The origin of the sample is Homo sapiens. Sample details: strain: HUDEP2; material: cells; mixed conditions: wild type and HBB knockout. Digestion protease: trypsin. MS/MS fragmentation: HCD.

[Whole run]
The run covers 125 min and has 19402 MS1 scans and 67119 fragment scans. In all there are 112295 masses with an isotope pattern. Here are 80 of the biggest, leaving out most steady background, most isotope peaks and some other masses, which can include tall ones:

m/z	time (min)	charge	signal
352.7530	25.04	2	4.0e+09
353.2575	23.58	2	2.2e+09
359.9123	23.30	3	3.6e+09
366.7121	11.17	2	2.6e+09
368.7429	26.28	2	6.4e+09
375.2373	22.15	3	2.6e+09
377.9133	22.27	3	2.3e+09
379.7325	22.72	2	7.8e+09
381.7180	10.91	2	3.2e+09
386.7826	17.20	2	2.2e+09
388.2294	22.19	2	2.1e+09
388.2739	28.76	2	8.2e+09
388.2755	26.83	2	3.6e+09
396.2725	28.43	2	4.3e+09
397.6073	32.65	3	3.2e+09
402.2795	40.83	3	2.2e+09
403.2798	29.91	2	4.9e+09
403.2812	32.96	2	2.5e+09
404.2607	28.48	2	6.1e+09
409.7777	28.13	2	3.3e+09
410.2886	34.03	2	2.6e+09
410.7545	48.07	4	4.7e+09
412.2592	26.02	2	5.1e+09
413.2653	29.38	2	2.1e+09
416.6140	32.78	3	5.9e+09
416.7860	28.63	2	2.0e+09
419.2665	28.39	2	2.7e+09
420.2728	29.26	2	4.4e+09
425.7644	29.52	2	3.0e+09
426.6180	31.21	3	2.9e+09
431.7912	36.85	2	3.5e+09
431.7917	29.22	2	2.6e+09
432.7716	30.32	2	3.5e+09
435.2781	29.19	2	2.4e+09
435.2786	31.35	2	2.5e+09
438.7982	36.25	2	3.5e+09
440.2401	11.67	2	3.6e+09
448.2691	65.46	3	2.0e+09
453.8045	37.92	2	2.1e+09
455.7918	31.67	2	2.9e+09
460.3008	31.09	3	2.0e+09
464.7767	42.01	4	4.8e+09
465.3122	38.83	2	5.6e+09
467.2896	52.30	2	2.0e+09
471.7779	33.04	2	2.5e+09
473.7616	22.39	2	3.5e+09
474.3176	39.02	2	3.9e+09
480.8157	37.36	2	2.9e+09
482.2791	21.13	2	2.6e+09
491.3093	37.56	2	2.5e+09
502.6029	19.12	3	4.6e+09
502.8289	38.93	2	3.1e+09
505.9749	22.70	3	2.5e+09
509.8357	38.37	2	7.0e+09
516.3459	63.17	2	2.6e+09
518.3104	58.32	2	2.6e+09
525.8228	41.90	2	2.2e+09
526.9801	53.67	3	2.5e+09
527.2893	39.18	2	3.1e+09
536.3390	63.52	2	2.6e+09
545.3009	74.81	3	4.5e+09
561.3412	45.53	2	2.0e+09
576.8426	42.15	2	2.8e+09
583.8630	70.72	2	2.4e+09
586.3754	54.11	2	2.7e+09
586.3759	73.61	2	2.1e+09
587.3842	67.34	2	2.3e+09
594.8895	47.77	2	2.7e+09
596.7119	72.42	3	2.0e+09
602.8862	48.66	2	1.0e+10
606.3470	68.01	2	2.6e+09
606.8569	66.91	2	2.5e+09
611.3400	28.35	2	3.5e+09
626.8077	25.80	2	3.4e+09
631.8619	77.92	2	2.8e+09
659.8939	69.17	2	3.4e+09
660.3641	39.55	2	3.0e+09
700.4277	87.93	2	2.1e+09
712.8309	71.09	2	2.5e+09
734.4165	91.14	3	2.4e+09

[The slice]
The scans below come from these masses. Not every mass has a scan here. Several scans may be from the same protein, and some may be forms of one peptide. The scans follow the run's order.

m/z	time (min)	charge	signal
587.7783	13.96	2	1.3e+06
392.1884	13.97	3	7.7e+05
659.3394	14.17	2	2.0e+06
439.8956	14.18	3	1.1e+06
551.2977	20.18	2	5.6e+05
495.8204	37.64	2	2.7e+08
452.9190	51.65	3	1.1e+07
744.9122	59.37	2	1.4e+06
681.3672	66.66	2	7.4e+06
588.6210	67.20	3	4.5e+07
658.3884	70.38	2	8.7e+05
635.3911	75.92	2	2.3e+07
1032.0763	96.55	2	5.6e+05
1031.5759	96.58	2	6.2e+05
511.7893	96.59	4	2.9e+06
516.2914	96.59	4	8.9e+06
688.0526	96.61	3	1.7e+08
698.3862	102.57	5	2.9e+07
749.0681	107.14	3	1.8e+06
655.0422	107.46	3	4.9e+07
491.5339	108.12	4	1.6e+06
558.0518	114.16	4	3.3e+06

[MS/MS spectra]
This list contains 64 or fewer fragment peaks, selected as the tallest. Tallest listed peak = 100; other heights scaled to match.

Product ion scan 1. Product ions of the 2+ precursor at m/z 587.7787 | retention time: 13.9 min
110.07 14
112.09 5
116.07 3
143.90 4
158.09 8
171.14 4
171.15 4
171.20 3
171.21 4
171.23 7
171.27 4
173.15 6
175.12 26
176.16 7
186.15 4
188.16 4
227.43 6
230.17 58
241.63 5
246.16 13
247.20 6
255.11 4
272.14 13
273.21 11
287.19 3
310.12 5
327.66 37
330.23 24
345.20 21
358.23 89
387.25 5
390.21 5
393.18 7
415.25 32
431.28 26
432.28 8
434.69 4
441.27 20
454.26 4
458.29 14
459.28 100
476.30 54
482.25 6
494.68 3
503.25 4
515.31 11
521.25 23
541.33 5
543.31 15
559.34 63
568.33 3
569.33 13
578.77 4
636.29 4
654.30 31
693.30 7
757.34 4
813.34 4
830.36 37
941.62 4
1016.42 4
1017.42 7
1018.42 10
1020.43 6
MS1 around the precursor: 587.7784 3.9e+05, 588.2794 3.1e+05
Annotation: 175.12 is y1 +R | 390.21 is y3 +TN | 521.25 is y4 +M | 693.30 is y6 +GD | 830.36 is y7 +H | 345.20 is b1 +[TMT6plex]-D | 482.25 is b2 +H | 654.30 is b4 +GD | 327.66 is b4++ | 393.18 is b5++ +M | 158.09 is y1-NH3 | 272.14 is y2-NH3 | 813.34 is y7-NH3 | 434.69 is b6-H2O++ | 454.26 is a2 | 578.77 is precursor-H2O++ | 310.12 is HGD internal | 110.07 is immonium H | 112.09 is immonium R-NH3 | 230.17 is cleaved tag
Best candidate: [TMT6plex]-DHGDMTNR, probability 99%
Protein: Pre-mRNA-processing-splicing factor 8 (PRPF8, Q6P2Q9)

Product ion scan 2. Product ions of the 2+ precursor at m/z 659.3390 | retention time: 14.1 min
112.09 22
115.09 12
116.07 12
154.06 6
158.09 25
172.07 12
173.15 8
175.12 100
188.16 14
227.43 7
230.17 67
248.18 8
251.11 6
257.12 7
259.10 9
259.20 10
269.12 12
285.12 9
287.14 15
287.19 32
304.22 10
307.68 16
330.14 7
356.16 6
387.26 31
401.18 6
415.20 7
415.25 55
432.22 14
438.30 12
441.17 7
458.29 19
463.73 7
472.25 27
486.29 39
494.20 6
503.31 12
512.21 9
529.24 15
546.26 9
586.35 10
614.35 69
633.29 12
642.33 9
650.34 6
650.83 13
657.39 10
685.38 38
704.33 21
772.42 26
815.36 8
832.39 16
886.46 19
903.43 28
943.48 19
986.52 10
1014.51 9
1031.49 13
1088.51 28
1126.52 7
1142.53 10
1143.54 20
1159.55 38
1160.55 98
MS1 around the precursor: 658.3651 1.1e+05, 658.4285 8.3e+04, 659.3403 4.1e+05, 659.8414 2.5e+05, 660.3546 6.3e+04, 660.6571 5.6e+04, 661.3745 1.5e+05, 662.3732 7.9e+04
Annotation: 175.12 is y1 +R | 432.22 is y4 +GAE | 546.26 is y5 +N | 633.29 is y6 +S | 704.33 is y7 +A | 832.39 is y8 +Q | 903.43 is y9 +A | 1031.49 is y10 +Q | 287.19 is b1 +[TMT6plex]-G | 415.25 is b2 +Q | 486.29 is b3 +A | 614.35 is b4 +Q | 685.38 is b5 +A | 772.42 is b6 +S | 886.46 is b7 +N | 943.48 is b8 +G | 1014.51 is b9 +A | 158.09 is y1-NH3 | 287.14 is y2-NH3 | 415.20 is y4-NH3 | 529.24 is y5-NH3 | 815.36 is y8-NH3 | 1126.52 is b10-NH3 | 259.20 is a1 | 387.26 is a2 | 458.29 is a3 | 586.35 is a4 | 657.39 is a5 | 986.52 is a9 | 650.34 is precursor-H2O++ | 650.83 is precursor-NH3++ | 172.07 is NG internal | 259.10 is SNG internal | 330.14 is ASNG internal | 401.18 is QASN internal | 112.09 is immonium R-NH3 | 230.17 is cleaved tag
Best candidate: [TMT6plex]-GQAQASNGAER, probability 99%
Protein: GRAM domain-containing protein 4 (GRAMD4, Q6IC98)

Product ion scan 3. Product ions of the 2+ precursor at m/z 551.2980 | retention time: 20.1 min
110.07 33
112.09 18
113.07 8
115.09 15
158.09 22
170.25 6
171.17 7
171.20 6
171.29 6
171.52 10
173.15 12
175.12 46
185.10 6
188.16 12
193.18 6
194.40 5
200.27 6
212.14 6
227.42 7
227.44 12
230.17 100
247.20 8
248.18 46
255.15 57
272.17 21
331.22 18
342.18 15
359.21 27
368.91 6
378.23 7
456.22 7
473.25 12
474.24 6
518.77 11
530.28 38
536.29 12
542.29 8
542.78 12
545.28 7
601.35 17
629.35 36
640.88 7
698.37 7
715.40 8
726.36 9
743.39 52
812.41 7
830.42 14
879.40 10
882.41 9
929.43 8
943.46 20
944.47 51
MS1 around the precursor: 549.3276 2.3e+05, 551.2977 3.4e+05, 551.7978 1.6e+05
Annotation: 175.12 is y1 +R | 272.17 is y2 +P | 359.21 is b1 +[TMT6plex]-E | 473.25 is b2 +N | 530.28 is b3 +G | 629.35 is b4 +V | 743.39 is b5 +N | 830.42 is b6 +S | 158.09 is y1-NH3 | 255.15 is y2-NH3 | 342.18 is y3-NH3 | 456.22 is y4-NH3 | 726.36 is b5-NH3 | 812.41 is b6-H2O | 331.22 is a1 | 601.35 is a4 | 715.40 is a5 | 542.29 is precursor-H2O++ | 542.78 is precursor-NH3++ | 112.09 is immonium R-NH3 | 230.17 is cleaved tag
Best candidate: [TMT6plex]-ENGVNSPR, probability 99%
Protein: Apoptosis-stimulating of p53 protein 2 (TP53BP2, Q13625)

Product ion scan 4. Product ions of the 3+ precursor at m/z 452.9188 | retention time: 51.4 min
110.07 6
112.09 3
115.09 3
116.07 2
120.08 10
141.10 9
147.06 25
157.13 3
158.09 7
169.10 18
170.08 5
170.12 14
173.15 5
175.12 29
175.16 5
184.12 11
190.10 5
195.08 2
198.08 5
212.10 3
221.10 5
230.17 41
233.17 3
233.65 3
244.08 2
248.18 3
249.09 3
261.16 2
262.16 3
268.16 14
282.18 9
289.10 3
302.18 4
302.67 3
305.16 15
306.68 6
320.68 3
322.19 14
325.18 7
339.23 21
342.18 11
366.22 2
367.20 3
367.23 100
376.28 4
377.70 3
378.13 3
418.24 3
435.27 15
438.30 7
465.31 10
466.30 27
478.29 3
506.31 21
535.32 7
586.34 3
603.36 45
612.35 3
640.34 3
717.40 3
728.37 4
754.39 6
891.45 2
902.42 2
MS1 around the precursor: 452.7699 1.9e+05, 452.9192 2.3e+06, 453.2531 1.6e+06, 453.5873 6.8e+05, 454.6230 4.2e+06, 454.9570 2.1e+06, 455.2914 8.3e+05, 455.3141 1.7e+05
Annotation: 175.12 is y1 +R | 322.19 is y2 +F | 435.27 is y3 +I | 506.31 is y4 +A | 603.36 is y5 +P | 302.18 is y5++ | 717.40 is y6 +N | 891.45 is y7 +C[+71.0371] | 367.23 is b1 +[+229.1629]-H | 184.12 is b1++ | 466.30 is b2 +V | 233.65 is b2++ | 640.34 is b3 +C[+71.0371] | 320.68 is b3++ | 754.39 is b4 +N | 377.70 is b4++ | 158.09 is y1-NH3 | 305.16 is y2-NH3 | 418.24 is y3-NH3 | 586.34 is y5-NH3 | 339.23 is a1 | 438.30 is a2 | 612.35 is a3 | 141.10 is PA-CO internal | 169.10 is PA internal | 212.10 is NP internal | 233.17 is IF-CO internal | 261.16 is IF internal | 282.18 is PAI internal | 289.10 is C[+71.0371]N internal | 110.07 is immonium H | 112.09 is immonium R-NH3 | 120.08 is immonium F | 230.17 is cleaved tag
Best candidate: [+229.1629]-HVC[+71.0371]NPAIFR, probability 90%
Protein: Ethanolamine kinase 1 (ETNK1, Q9HBU6)

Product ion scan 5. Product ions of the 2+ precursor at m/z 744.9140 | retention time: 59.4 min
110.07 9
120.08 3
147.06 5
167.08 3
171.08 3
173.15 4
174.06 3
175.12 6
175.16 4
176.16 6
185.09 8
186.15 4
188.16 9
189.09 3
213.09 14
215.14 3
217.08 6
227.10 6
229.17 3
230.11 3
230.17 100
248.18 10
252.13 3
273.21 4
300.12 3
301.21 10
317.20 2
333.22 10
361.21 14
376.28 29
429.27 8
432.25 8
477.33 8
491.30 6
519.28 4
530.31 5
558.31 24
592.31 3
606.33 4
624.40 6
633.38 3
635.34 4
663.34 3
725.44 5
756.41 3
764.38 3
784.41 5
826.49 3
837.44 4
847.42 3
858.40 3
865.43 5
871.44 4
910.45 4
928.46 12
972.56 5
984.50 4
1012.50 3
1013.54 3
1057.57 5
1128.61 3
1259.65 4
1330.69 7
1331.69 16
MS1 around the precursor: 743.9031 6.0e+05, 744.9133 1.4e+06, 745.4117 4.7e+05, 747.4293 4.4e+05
Annotation: 376.28 is y1 +K[TMT6plex] | 477.33 is y2 +T | 624.40 is y3 +F | 725.44 is y4 +T | 826.49 is y5 +T | 1057.57 is y8 +SGS | 1128.61 is y9 +A | 361.21 is b1 +[TMT6plex]-M | 432.25 is b2 +A | 519.28 is b3 +S | 663.34 is b5 +GS | 764.38 is b6 +T | 865.43 is b7 +T | 1012.50 is b8 +F | 847.42 is b7-H2O | 333.22 is a1 | 635.34 is a5 | 837.44 is a7 | 984.50 is a8 | 120.08 is immonium F | 230.17 is cleaved tag
Best candidate: [TMT6plex]-MASGSTTFTK[TMT6plex], probability 99%
Protein: Pre-mRNA-processing-splicing factor 8 (PRPF8, Q6P2Q9)

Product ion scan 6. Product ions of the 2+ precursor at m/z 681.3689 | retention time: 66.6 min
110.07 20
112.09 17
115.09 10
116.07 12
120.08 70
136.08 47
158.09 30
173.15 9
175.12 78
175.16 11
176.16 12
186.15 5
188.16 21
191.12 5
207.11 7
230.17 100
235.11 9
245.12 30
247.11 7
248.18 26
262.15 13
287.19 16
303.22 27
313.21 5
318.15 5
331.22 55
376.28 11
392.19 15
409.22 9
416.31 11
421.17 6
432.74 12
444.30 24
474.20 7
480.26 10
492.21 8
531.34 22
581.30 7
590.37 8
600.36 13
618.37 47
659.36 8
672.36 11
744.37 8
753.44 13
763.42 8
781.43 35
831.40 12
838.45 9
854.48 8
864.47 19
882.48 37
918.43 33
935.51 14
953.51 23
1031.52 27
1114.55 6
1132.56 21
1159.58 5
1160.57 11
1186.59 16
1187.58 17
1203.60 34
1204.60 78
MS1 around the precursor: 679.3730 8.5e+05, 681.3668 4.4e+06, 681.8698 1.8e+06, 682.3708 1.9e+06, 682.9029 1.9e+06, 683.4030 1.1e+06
Annotation: 175.12 is y1 +R | 262.15 is y2 +S | 409.22 is y3 +F | 480.26 is y4 +A | 581.30 is y5 +T | 744.37 is y6 +Y | 831.40 is y7 +S | 918.43 is y8 +S | 1031.52 is y9 +I | 331.22 is b1 +[TMT6plex]-T | 444.30 is b2 +I | 531.34 is b3 +S | 618.37 is b4 +S | 781.43 is b5 +Y | 882.48 is b6 +T | 953.51 is b7 +A | 158.09 is y1-NH3 | 245.12 is y2-NH3 | 392.19 is y3-NH3 | 600.36 is b4-H2O | 763.42 is b5-H2O | 864.47 is b6-H2O | 935.51 is b7-H2O | 303.22 is a1 | 416.31 is a2 | 590.37 is a4 | 753.44 is a5 | 854.48 is a6 | 672.36 is precursor-H2O++ | 207.11 is FS-CO internal | 235.11 is FS internal | 112.09 is immonium R-NH3 | 120.08 is immonium F | 136.08 is immonium Y | 230.17 is cleaved tag
Best candidate: [TMT6plex]-TISSYTAFSR, probability 99%
Protein: Pre-mRNA-processing-splicing factor 8 (PRPF8, Q6P2Q9)

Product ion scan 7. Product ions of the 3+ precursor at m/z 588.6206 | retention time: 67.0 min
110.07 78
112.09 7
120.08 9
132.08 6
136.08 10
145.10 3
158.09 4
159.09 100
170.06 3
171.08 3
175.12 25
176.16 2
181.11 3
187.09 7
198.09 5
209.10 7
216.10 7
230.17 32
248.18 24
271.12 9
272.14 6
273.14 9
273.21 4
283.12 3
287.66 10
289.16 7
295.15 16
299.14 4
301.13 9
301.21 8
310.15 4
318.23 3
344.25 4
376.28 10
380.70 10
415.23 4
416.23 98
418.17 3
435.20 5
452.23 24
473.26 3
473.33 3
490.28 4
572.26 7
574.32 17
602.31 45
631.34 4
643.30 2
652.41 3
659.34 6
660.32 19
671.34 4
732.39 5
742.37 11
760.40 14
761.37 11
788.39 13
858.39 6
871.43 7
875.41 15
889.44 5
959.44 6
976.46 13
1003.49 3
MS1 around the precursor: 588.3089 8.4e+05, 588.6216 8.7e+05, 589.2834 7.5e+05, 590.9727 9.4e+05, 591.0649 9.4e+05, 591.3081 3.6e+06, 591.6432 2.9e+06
Annotation: 175.12 is y1 +R | 289.16 is y2 +N | 452.23 is y3 +Y | 295.15 is y4++ +H | 660.32 is y5 +A | 761.37 is y6 +T | 875.41 is y7 +N | 976.46 is y8 +T | 301.21 is b1 +[TMT6plex]-A | 416.23 is b2 +D | 602.31 is b3 +W | 788.39 is b4 +W | 889.44 is b5 +T | 1003.49 is b6 +N | 158.09 is y1-NH3 | 272.14 is y2-NH3 | 435.20 is y3-NH3 | 572.26 is y4-NH3 | 643.30 is y5-NH3 | 858.39 is y7-NH3 | 959.44 is y8-NH3 | 871.43 is b5-H2O | 273.21 is a1 | 574.32 is a3 | 760.40 is a4 | 181.11 is AH-CO internal | 198.09 is TN-H2O internal | 209.10 is AH internal | 216.10 is TN internal | 273.14 is HY-CO internal | 301.13 is HY internal | 310.15 is TAH internal | 110.07 is immonium H | 112.09 is immonium R-NH3 | 136.08 is immonium Y | 159.09 is immonium W | 230.17 is cleaved tag
Best candidate: [TMT6plex]-ADWWTNTAHYNR, probability 99%
Protein: Pre-mRNA-processing-splicing factor 8 (PRPF8, Q6P2Q9)

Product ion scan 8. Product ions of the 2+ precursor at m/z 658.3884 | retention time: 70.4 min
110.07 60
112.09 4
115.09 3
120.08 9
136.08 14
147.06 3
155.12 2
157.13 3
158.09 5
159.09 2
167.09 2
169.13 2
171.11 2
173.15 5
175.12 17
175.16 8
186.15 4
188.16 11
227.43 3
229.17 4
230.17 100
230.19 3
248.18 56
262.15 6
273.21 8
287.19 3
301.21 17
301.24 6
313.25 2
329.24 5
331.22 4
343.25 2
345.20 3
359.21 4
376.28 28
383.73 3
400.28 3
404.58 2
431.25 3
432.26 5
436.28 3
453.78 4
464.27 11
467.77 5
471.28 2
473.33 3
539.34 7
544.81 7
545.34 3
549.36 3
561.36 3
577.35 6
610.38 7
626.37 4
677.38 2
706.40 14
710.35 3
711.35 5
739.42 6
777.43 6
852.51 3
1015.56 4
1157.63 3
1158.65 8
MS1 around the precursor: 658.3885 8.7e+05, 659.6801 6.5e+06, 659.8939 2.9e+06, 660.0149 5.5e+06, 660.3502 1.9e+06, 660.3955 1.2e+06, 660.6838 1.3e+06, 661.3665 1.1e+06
Annotation: 376.28 is y1 +K[TMT6plex] | 539.34 is y2 +Y | 610.38 is y3 +A | 739.42 is y4 +E | 852.51 is y5 +L | 1015.56 is y6 +Y | 301.21 is b1 +[TMT6plex]-A | 464.27 is b2 +Y | 577.35 is b3 +L | 706.40 is b4 +E | 777.43 is b5 +A | 273.21 is a1 | 436.28 is a2 | 549.36 is a3 | 136.08 is immonium Y | 230.17 is cleaved tag
Best candidate: [TMT6plex]-AYLEAYK[TMT6plex], probability 99%
Protein: Ethanolamine kinase 1 (ETNK1, Q9HBU6)

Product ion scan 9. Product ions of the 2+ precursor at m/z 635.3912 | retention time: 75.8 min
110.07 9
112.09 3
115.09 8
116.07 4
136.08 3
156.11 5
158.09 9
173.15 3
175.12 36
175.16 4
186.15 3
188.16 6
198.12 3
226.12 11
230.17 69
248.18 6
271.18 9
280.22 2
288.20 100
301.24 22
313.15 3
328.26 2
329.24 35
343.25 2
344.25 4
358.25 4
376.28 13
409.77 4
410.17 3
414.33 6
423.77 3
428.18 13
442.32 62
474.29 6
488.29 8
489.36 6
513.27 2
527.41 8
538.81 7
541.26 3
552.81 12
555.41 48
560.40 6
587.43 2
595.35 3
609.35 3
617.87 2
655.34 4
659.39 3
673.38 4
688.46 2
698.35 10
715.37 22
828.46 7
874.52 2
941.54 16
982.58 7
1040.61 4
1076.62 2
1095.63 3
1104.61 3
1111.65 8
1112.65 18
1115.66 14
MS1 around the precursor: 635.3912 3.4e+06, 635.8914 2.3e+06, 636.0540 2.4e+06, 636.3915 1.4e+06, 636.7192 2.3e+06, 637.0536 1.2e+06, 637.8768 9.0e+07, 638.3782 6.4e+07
Annotation: 175.12 is y1 +R | 288.20 is y2 +L | 715.37 is y6 | 828.46 is y7 +I | 941.54 is y8 +L | 329.24 is b1 +[TMT6plex]-V | 442.32 is b2 +L | 555.41 is b3 +I | 982.58 is b7 | 158.09 is y1-NH3 | 271.18 is y2-NH3 | 698.35 is y6-NH3 | 301.24 is a1 | 414.33 is a2 | 527.41 is a3 | 198.12 is PQ-CO internal | 226.12 is PQ internal | 313.15 is PQS internal | 428.18 is PQSD internal | 541.26 is PQSDL internal | 112.09 is immonium R-NH3 | 230.17 is cleaved tag
Best candidate: [TMT6plex]-VLIPQSDLR, probability 98%
Protein: Pre-mRNA-processing-splicing factor 8 (PRPF8, Q6P2Q9)

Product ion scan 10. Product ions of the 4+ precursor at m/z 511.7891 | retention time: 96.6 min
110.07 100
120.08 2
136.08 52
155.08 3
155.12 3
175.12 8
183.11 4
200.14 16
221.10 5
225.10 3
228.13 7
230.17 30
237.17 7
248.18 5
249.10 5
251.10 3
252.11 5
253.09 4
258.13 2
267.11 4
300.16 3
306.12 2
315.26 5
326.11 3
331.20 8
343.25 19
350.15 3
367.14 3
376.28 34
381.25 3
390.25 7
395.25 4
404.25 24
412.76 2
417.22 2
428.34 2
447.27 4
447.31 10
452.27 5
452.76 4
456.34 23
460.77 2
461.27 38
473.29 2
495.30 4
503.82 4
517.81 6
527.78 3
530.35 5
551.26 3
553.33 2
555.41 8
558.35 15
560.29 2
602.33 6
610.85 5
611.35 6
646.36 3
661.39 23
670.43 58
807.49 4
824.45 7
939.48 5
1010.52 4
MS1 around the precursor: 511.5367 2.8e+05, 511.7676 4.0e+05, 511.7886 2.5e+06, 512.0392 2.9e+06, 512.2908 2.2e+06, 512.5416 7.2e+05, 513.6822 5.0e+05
Annotation: 376.28 is y1 +K[TMT6plex] | 447.31 is y2 +A | 530.35 is y3 +T[Dehydrated] | 661.39 is y4 +M | 331.20 is y4++ | 824.45 is y5 +Y | 939.48 is y6 +D | 1010.52 is y7 +A | 343.25 is b1 +[TMT6plex]-L | 456.34 is b2 +I | 555.41 is b3 +V | 670.43 is b4 +D | 807.49 is b5 +H | 404.25 is b5++ | 461.27 is b6++ +N | 517.81 is b7++ +I | 553.33 is b8++ +A | 610.85 is b9++ +D | 395.25 is b5-H2O++ | 452.27 is b6-H2O++ | 452.76 is b6-NH3++ | 602.33 is b9-NH3++ | 315.26 is a1 | 428.34 is a2 | 155.08 is T[Dehydrated]A internal | 200.14 is NI-CO internal | 225.10 is DH-CO internal | 228.13 is NI internal | 252.11 is HN internal | 253.09 is DH internal | 300.16 is IAD internal | 367.14 is DHN internal | 110.07 is immonium H | 136.08 is immonium Y | 230.17 is cleaved tag | 611.35 is b9++ isotope
Best candidate: [TMT6plex]-LIVDHNIADYMT[Dehydrated]AK[TMT6plex], probability 90%
Protein: Pre-mRNA-processing-splicing factor 8 (PRPF8, Q6P2Q9)

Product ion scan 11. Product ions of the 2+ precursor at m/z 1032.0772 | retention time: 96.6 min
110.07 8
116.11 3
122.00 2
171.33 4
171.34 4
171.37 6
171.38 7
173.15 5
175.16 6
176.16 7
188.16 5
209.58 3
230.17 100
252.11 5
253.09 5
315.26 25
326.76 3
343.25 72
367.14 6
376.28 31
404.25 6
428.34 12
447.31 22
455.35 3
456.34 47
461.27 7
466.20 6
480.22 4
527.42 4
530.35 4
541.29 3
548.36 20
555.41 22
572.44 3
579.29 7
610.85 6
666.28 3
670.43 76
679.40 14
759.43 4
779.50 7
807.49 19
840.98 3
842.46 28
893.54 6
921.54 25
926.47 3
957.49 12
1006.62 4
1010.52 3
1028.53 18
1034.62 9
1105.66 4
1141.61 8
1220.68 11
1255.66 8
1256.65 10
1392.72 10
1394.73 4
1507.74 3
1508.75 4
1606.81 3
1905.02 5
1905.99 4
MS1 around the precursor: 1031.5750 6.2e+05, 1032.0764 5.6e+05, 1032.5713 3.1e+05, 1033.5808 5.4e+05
Annotation: 376.28 is y1 +K[TMT6plex] | 447.31 is y2 +A | 548.36 is y3 +T | 679.40 is y4 +M | 842.46 is y5 +Y | 957.49 is y6 +D | 1028.53 is y7 +A | 1141.61 is y8 +I | 1255.66 is y9 +N | 1392.72 is y10 +H | 1507.74 is y11 +D | 1606.81 is y12 +V | 343.25 is b1 +[TMT6plex]-L | 456.34 is b2 +I | 555.41 is b3 +V | 670.43 is b4 +D | 807.49 is b5 +H | 921.54 is b6 +N | 1034.62 is b7 +I | 1105.66 is b8 +A | 1220.68 is b9 +D | 610.85 is b9++ | 530.35 is y3-H2O | 1010.52 is y7-H2O | 315.26 is a1 | 428.34 is a2 | 527.42 is a3 | 779.50 is a5 | 893.54 is a6 | 1006.62 is a7 | 252.11 is HN internal | 253.09 is DH internal | 367.14 is DHN internal | 466.20 is VDHN internal | 480.22 is DHNI internal | 110.07 is immonium H | 230.17 is cleaved tag | 1256.65 is y9 isotope | 1508.75 is y11 isotope
Best candidate: [TMT6plex]-LIVDHNIADYMTAK[TMT6plex] picked at isotope +1, probability 99%
Protein: Pre-mRNA-processing-splicing factor 8 (PRPF8, Q6P2Q9)

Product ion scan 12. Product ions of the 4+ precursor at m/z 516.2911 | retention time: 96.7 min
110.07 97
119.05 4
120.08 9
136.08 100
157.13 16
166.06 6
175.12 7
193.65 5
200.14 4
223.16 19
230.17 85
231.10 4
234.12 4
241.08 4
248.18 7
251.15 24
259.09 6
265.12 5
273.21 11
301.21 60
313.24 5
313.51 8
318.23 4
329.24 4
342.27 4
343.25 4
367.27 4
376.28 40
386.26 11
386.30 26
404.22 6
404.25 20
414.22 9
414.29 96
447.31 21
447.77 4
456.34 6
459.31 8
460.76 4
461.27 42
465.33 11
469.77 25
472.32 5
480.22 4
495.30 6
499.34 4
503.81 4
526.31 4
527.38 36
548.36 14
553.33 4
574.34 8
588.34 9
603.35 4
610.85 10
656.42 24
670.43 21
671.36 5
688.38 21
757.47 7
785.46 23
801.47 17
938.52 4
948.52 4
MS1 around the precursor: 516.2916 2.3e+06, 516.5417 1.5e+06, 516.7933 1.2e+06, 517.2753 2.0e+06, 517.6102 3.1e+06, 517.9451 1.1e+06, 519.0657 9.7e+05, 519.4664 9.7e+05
Compared with scan 10, the neutral mass is about 18.01 Da heavier. Recurring here: that scan's b2, b4, b5++, b6++, b8++, b9++, y1 and y2. Moved by the same mass: that scan's y3 to 548.36.
Annotation: 376.28 is y1 +K[TMT6plex] | 447.31 is y2 +A | 548.36 is y3 +T | 343.25 is b1 +[TMT6plex]-L | 456.34 is b2 +I | 670.43 is b4 +VD | 404.25 is b5++ +H | 461.27 is b6++ +N | 553.33 is b8++ +IA | 610.85 is b9++ +D | 480.22 is DHNI internal | 110.07 is immonium H | 136.08 is immonium Y | 230.17 is cleaved tag
Best candidate: [TMT6plex]-LIVDHNIADYMTAK[TMT6plex], probability 99%
Protein: Pre-mRNA-processing-splicing factor 8 (PRPF8, Q6P2Q9)

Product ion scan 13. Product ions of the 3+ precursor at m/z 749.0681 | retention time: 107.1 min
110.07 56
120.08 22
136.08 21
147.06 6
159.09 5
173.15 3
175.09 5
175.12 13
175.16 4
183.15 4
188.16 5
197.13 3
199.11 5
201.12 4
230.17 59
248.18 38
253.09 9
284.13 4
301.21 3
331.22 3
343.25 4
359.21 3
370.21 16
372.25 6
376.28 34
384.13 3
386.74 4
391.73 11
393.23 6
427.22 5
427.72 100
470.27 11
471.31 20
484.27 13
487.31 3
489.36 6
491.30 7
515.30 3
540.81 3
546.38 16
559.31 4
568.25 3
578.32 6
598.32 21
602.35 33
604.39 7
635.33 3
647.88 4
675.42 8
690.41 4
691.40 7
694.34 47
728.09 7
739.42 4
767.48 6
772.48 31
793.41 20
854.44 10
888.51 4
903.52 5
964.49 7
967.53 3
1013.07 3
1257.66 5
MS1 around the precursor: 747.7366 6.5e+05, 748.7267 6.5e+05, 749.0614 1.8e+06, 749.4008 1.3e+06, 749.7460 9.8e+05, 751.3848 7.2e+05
Annotation: 376.28 is y1 +K[TMT6plex] | 489.36 is y2 +I | 546.38 is y3 +G | 675.42 is y4 +E | 772.48 is y5 +P | 386.74 is y5++ | 903.52 is y6 +M | 301.21 is b1 +[TMT6plex]-A | 372.25 is b2 +A | 471.31 is b3 +V | 602.35 is b4 +M | 739.42 is b5 +H | 370.21 is b5++ | 854.44 is b6 +D | 427.72 is b6++ | 967.53 is b7 +I | 484.27 is b7++ | 540.81 is b8++ +L | 598.32 is b9++ +D | 253.09 is HD internal | 284.13 is PEG internal | 384.13 is MHD internal | 110.07 is immonium H | 230.17 is cleaved tag
Best candidate: [TMT6plex]-AAVMHDILDM[Oxidation]MPEGIK[TMT6plex], probability 95%
Protein: Pre-mRNA-processing-splicing factor 8 (PRPF8, Q6P2Q9)
Likely also present: [TMT6plex]-FSNISEGLSNYSIIDK[TMT6plex] (3+, m/z 749.07): 491.30 is y2 | 578.32 is b3 | 604.39 is y3 | 691.40 is b4 | 964.49 is b7

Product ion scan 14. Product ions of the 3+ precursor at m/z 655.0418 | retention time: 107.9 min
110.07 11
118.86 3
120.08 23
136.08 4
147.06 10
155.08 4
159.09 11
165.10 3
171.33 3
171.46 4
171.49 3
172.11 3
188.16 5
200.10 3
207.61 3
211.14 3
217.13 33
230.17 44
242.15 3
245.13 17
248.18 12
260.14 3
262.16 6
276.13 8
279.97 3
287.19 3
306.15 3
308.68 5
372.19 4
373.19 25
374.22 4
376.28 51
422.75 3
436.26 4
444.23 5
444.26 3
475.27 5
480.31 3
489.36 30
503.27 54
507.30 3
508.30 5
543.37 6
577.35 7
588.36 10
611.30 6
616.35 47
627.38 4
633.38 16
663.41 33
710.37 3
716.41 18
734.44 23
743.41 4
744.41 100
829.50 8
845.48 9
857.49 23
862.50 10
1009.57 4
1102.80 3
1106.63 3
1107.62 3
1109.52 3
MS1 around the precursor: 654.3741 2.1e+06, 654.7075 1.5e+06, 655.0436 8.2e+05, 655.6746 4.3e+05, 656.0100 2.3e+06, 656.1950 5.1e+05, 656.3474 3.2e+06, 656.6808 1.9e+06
Annotation: 376.28 is y1 +K[+229.1629] | 489.36 is y2 +L | 663.41 is y3 +C[+71.0371] | 734.44 is y4 +A | 862.50 is y5 +Q | 1009.57 is y6 +F | 1106.63 is y7 +P | 287.19 is b1 +[+229.1629]-G | 374.22 is b2 +S | 503.27 is b3 +E | 616.35 is b4 +L | 744.41 is b5 +Q | 857.49 is b6 +L | 845.48 is y5-NH3 | 475.27 is a3 | 588.36 is a4 | 716.41 is a5 | 829.50 is a6 | 172.11 is QA-CO internal | 200.10 is QA internal | 211.14 is LP internal | 217.13 is PF-CO internal | 242.15 is LQ internal | 245.13 is PF internal | 276.13 is FQ internal | 373.19 is PFQ internal | 444.23 is PFQA internal | 120.08 is immonium F | 230.17 is cleaved tag | 1107.62 is y7 isotope
Best candidate: [+229.1629]-GSELQLPFQAC[+71.0371]LK[+229.1629], probability 90%
Protein: Pre-mRNA-processing-splicing factor 8 (PRPF8, Q6P2Q9)

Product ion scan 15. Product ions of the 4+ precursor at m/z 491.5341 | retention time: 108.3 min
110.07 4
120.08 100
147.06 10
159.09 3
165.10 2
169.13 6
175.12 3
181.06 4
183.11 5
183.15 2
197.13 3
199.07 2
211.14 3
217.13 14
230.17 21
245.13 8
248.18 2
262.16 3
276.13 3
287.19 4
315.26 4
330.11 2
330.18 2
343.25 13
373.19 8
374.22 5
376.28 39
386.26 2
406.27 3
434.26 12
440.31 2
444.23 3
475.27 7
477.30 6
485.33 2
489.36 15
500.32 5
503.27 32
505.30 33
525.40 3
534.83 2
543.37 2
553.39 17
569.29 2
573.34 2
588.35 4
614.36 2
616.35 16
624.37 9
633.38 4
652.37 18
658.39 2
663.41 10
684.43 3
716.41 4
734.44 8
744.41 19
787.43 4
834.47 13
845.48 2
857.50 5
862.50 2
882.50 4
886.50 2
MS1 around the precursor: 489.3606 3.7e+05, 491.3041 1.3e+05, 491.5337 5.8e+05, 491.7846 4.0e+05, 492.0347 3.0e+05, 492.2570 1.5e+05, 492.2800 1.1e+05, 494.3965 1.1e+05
The same neutral mass as scan 14, in a different charge state and at about the same time. Shared peaks include scan 14's b4, b5, b6, y1, y2, y3, y4 and y5.
Annotation: 376.28 is y1 +K[+229.1629] | 489.36 is y2 +L | 663.41 is y3 +C[+71.0371] | 734.44 is y4 +A | 862.50 is y5 +Q | 287.19 is b1 +[+229.1629]-G | 374.22 is b2 +S | 503.27 is b3 +E | 616.35 is b4 +L | 744.41 is b5 +Q | 857.50 is b6 +L | 845.48 is y5-NH3 | 475.27 is a3 | 588.35 is a4 | 716.41 is a5 | 183.15 is LP-CO internal | 211.14 is LP internal | 217.13 is PF-CO internal | 245.13 is PF internal | 276.13 is FQ internal | 373.19 is PFQ internal | 444.23 is PFQA internal | 120.08 is immonium F | 230.17 is cleaved tag
Best candidate: [+229.1629]-GSELQLPFQAC[+71.0371]LK[+229.1629], probability 90%
Protein: Pre-mRNA-processing-splicing factor 8 (PRPF8, Q6P2Q9)

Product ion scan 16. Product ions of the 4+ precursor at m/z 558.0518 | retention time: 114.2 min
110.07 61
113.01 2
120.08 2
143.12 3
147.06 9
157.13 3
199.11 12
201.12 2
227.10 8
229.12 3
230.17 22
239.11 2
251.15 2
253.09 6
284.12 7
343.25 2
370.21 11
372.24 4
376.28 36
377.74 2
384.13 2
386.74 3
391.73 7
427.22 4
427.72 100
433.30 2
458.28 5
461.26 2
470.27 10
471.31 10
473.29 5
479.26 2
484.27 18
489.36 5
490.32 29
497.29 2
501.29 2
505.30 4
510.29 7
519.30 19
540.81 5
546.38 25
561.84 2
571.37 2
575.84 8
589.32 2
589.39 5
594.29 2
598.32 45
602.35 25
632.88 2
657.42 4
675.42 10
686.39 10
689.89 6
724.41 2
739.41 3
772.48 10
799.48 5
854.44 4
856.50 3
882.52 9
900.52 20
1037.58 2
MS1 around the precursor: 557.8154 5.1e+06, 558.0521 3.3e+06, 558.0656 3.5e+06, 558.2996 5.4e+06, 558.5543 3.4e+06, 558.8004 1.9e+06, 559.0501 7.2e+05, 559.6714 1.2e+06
Against scan 13, the neutral mass is about 16.00 Da lighter. Shared peaks include scan 13's b8++, b9++, y1, y2, y3, y4, y5 and y5++.
Annotation: 376.28 is y1 +K[TMT6plex] | 489.36 is y2 +I | 546.38 is y3 +G | 675.42 is y4 +E | 772.48 is y5 +P | 386.74 is y5++ | 372.24 is b2 +[TMT6plex]-AA | 471.31 is b3 +V | 602.35 is b4 +M | 739.41 is b5 +H | 370.21 is b5++ | 854.44 is b6 +D | 427.72 is b6++ | 484.27 is b7++ +I | 540.81 is b8++ +L | 598.32 is b9++ +D | 657.42 is y4-H2O | 377.74 is y5-H2O++ | 589.32 is b9-H2O++ | 199.11 is PE-CO internal | 201.12 is DI-CO internal | 227.10 is PE internal | 229.12 is DI internal | 253.09 is HD internal | 284.12 is PEG internal | 384.13 is MHD internal | 479.26 is HDIL internal | 110.07 is immonium H | 230.17 is cleaved tag
Best candidate: [TMT6plex]-AAVMHDILDMMPEGIK[TMT6plex], probability 99%
Protein: Pre-mRNA-processing-splicing factor 8 (PRPF8, Q6P2Q9)

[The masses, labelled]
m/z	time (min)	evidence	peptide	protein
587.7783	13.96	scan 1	[TMT6plex]-DHGDMTNR	PRPF8
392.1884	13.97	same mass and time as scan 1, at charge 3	[TMT6plex]-DHGDMTNR	PRPF8
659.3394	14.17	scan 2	[TMT6plex]-GQAQASNGAER	GRAMD4
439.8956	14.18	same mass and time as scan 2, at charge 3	[TMT6plex]-GQAQASNGAER	GRAMD4
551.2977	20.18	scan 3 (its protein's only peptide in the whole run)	[TMT6plex]-ENGVNSPR	TP53BP2 (rests on one peptide)
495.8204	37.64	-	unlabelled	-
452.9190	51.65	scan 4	[+229.1629]-HVC[+71.0371]NPAIFR	ETNK1
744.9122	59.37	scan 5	[TMT6plex]-MASGSTTFTK[TMT6plex]	PRPF8
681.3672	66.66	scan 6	[TMT6plex]-TISSYTAFSR	PRPF8
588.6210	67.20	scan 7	[TMT6plex]-ADWWTNTAHYNR	PRPF8
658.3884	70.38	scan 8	[TMT6plex]-AYLEAYK[TMT6plex]	ETNK1
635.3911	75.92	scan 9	[TMT6plex]-VLIPQSDLR	PRPF8
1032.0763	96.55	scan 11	[TMT6plex]-LIVDHNIADYMTAK[TMT6plex] picked at isotope +1	PRPF8
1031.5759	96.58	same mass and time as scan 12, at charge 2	[TMT6plex]-LIVDHNIADYMTAK[TMT6plex]	PRPF8
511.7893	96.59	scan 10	[TMT6plex]-LIVDHNIADYMT[Dehydrated]AK[TMT6plex]	PRPF8
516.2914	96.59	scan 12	[TMT6plex]-LIVDHNIADYMTAK[TMT6plex]	PRPF8
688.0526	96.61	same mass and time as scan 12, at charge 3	[TMT6plex]-LIVDHNIADYMTAK[TMT6plex]	PRPF8
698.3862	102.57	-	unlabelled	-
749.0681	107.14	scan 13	[TMT6plex]-AAVMHDILDM[Oxidation]MPEGIK[TMT6plex]	PRPF8
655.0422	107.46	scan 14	[+229.1629]-GSELQLPFQAC[+71.0371]LK[+229.1629]	PRPF8
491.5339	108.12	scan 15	[+229.1629]-GSELQLPFQAC[+71.0371]LK[+229.1629]	PRPF8
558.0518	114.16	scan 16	[TMT6plex]-AAVMHDILDMMPEGIK[TMT6plex]	PRPF8

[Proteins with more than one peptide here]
- Scans 1, 5, 6, 7, 9, 10, 11, 12, 13, 14, 15 and 16: 8 peptides of Pre-mRNA-processing-splicing factor 8 (PRPF8, Q6P2Q9). These scans cover residues 72-79, 687-702, 747-758, 999-1012, 1249-1258, 1333-1341, 1886-1898 and 1926-1935 of its 2335 residues.
- Scans 4 and 8: 2 peptides of Ethanolamine kinase 1 (ETNK1, Q9HBU6). These scans cover residues 220-228 and 372-378 of its 452 residues.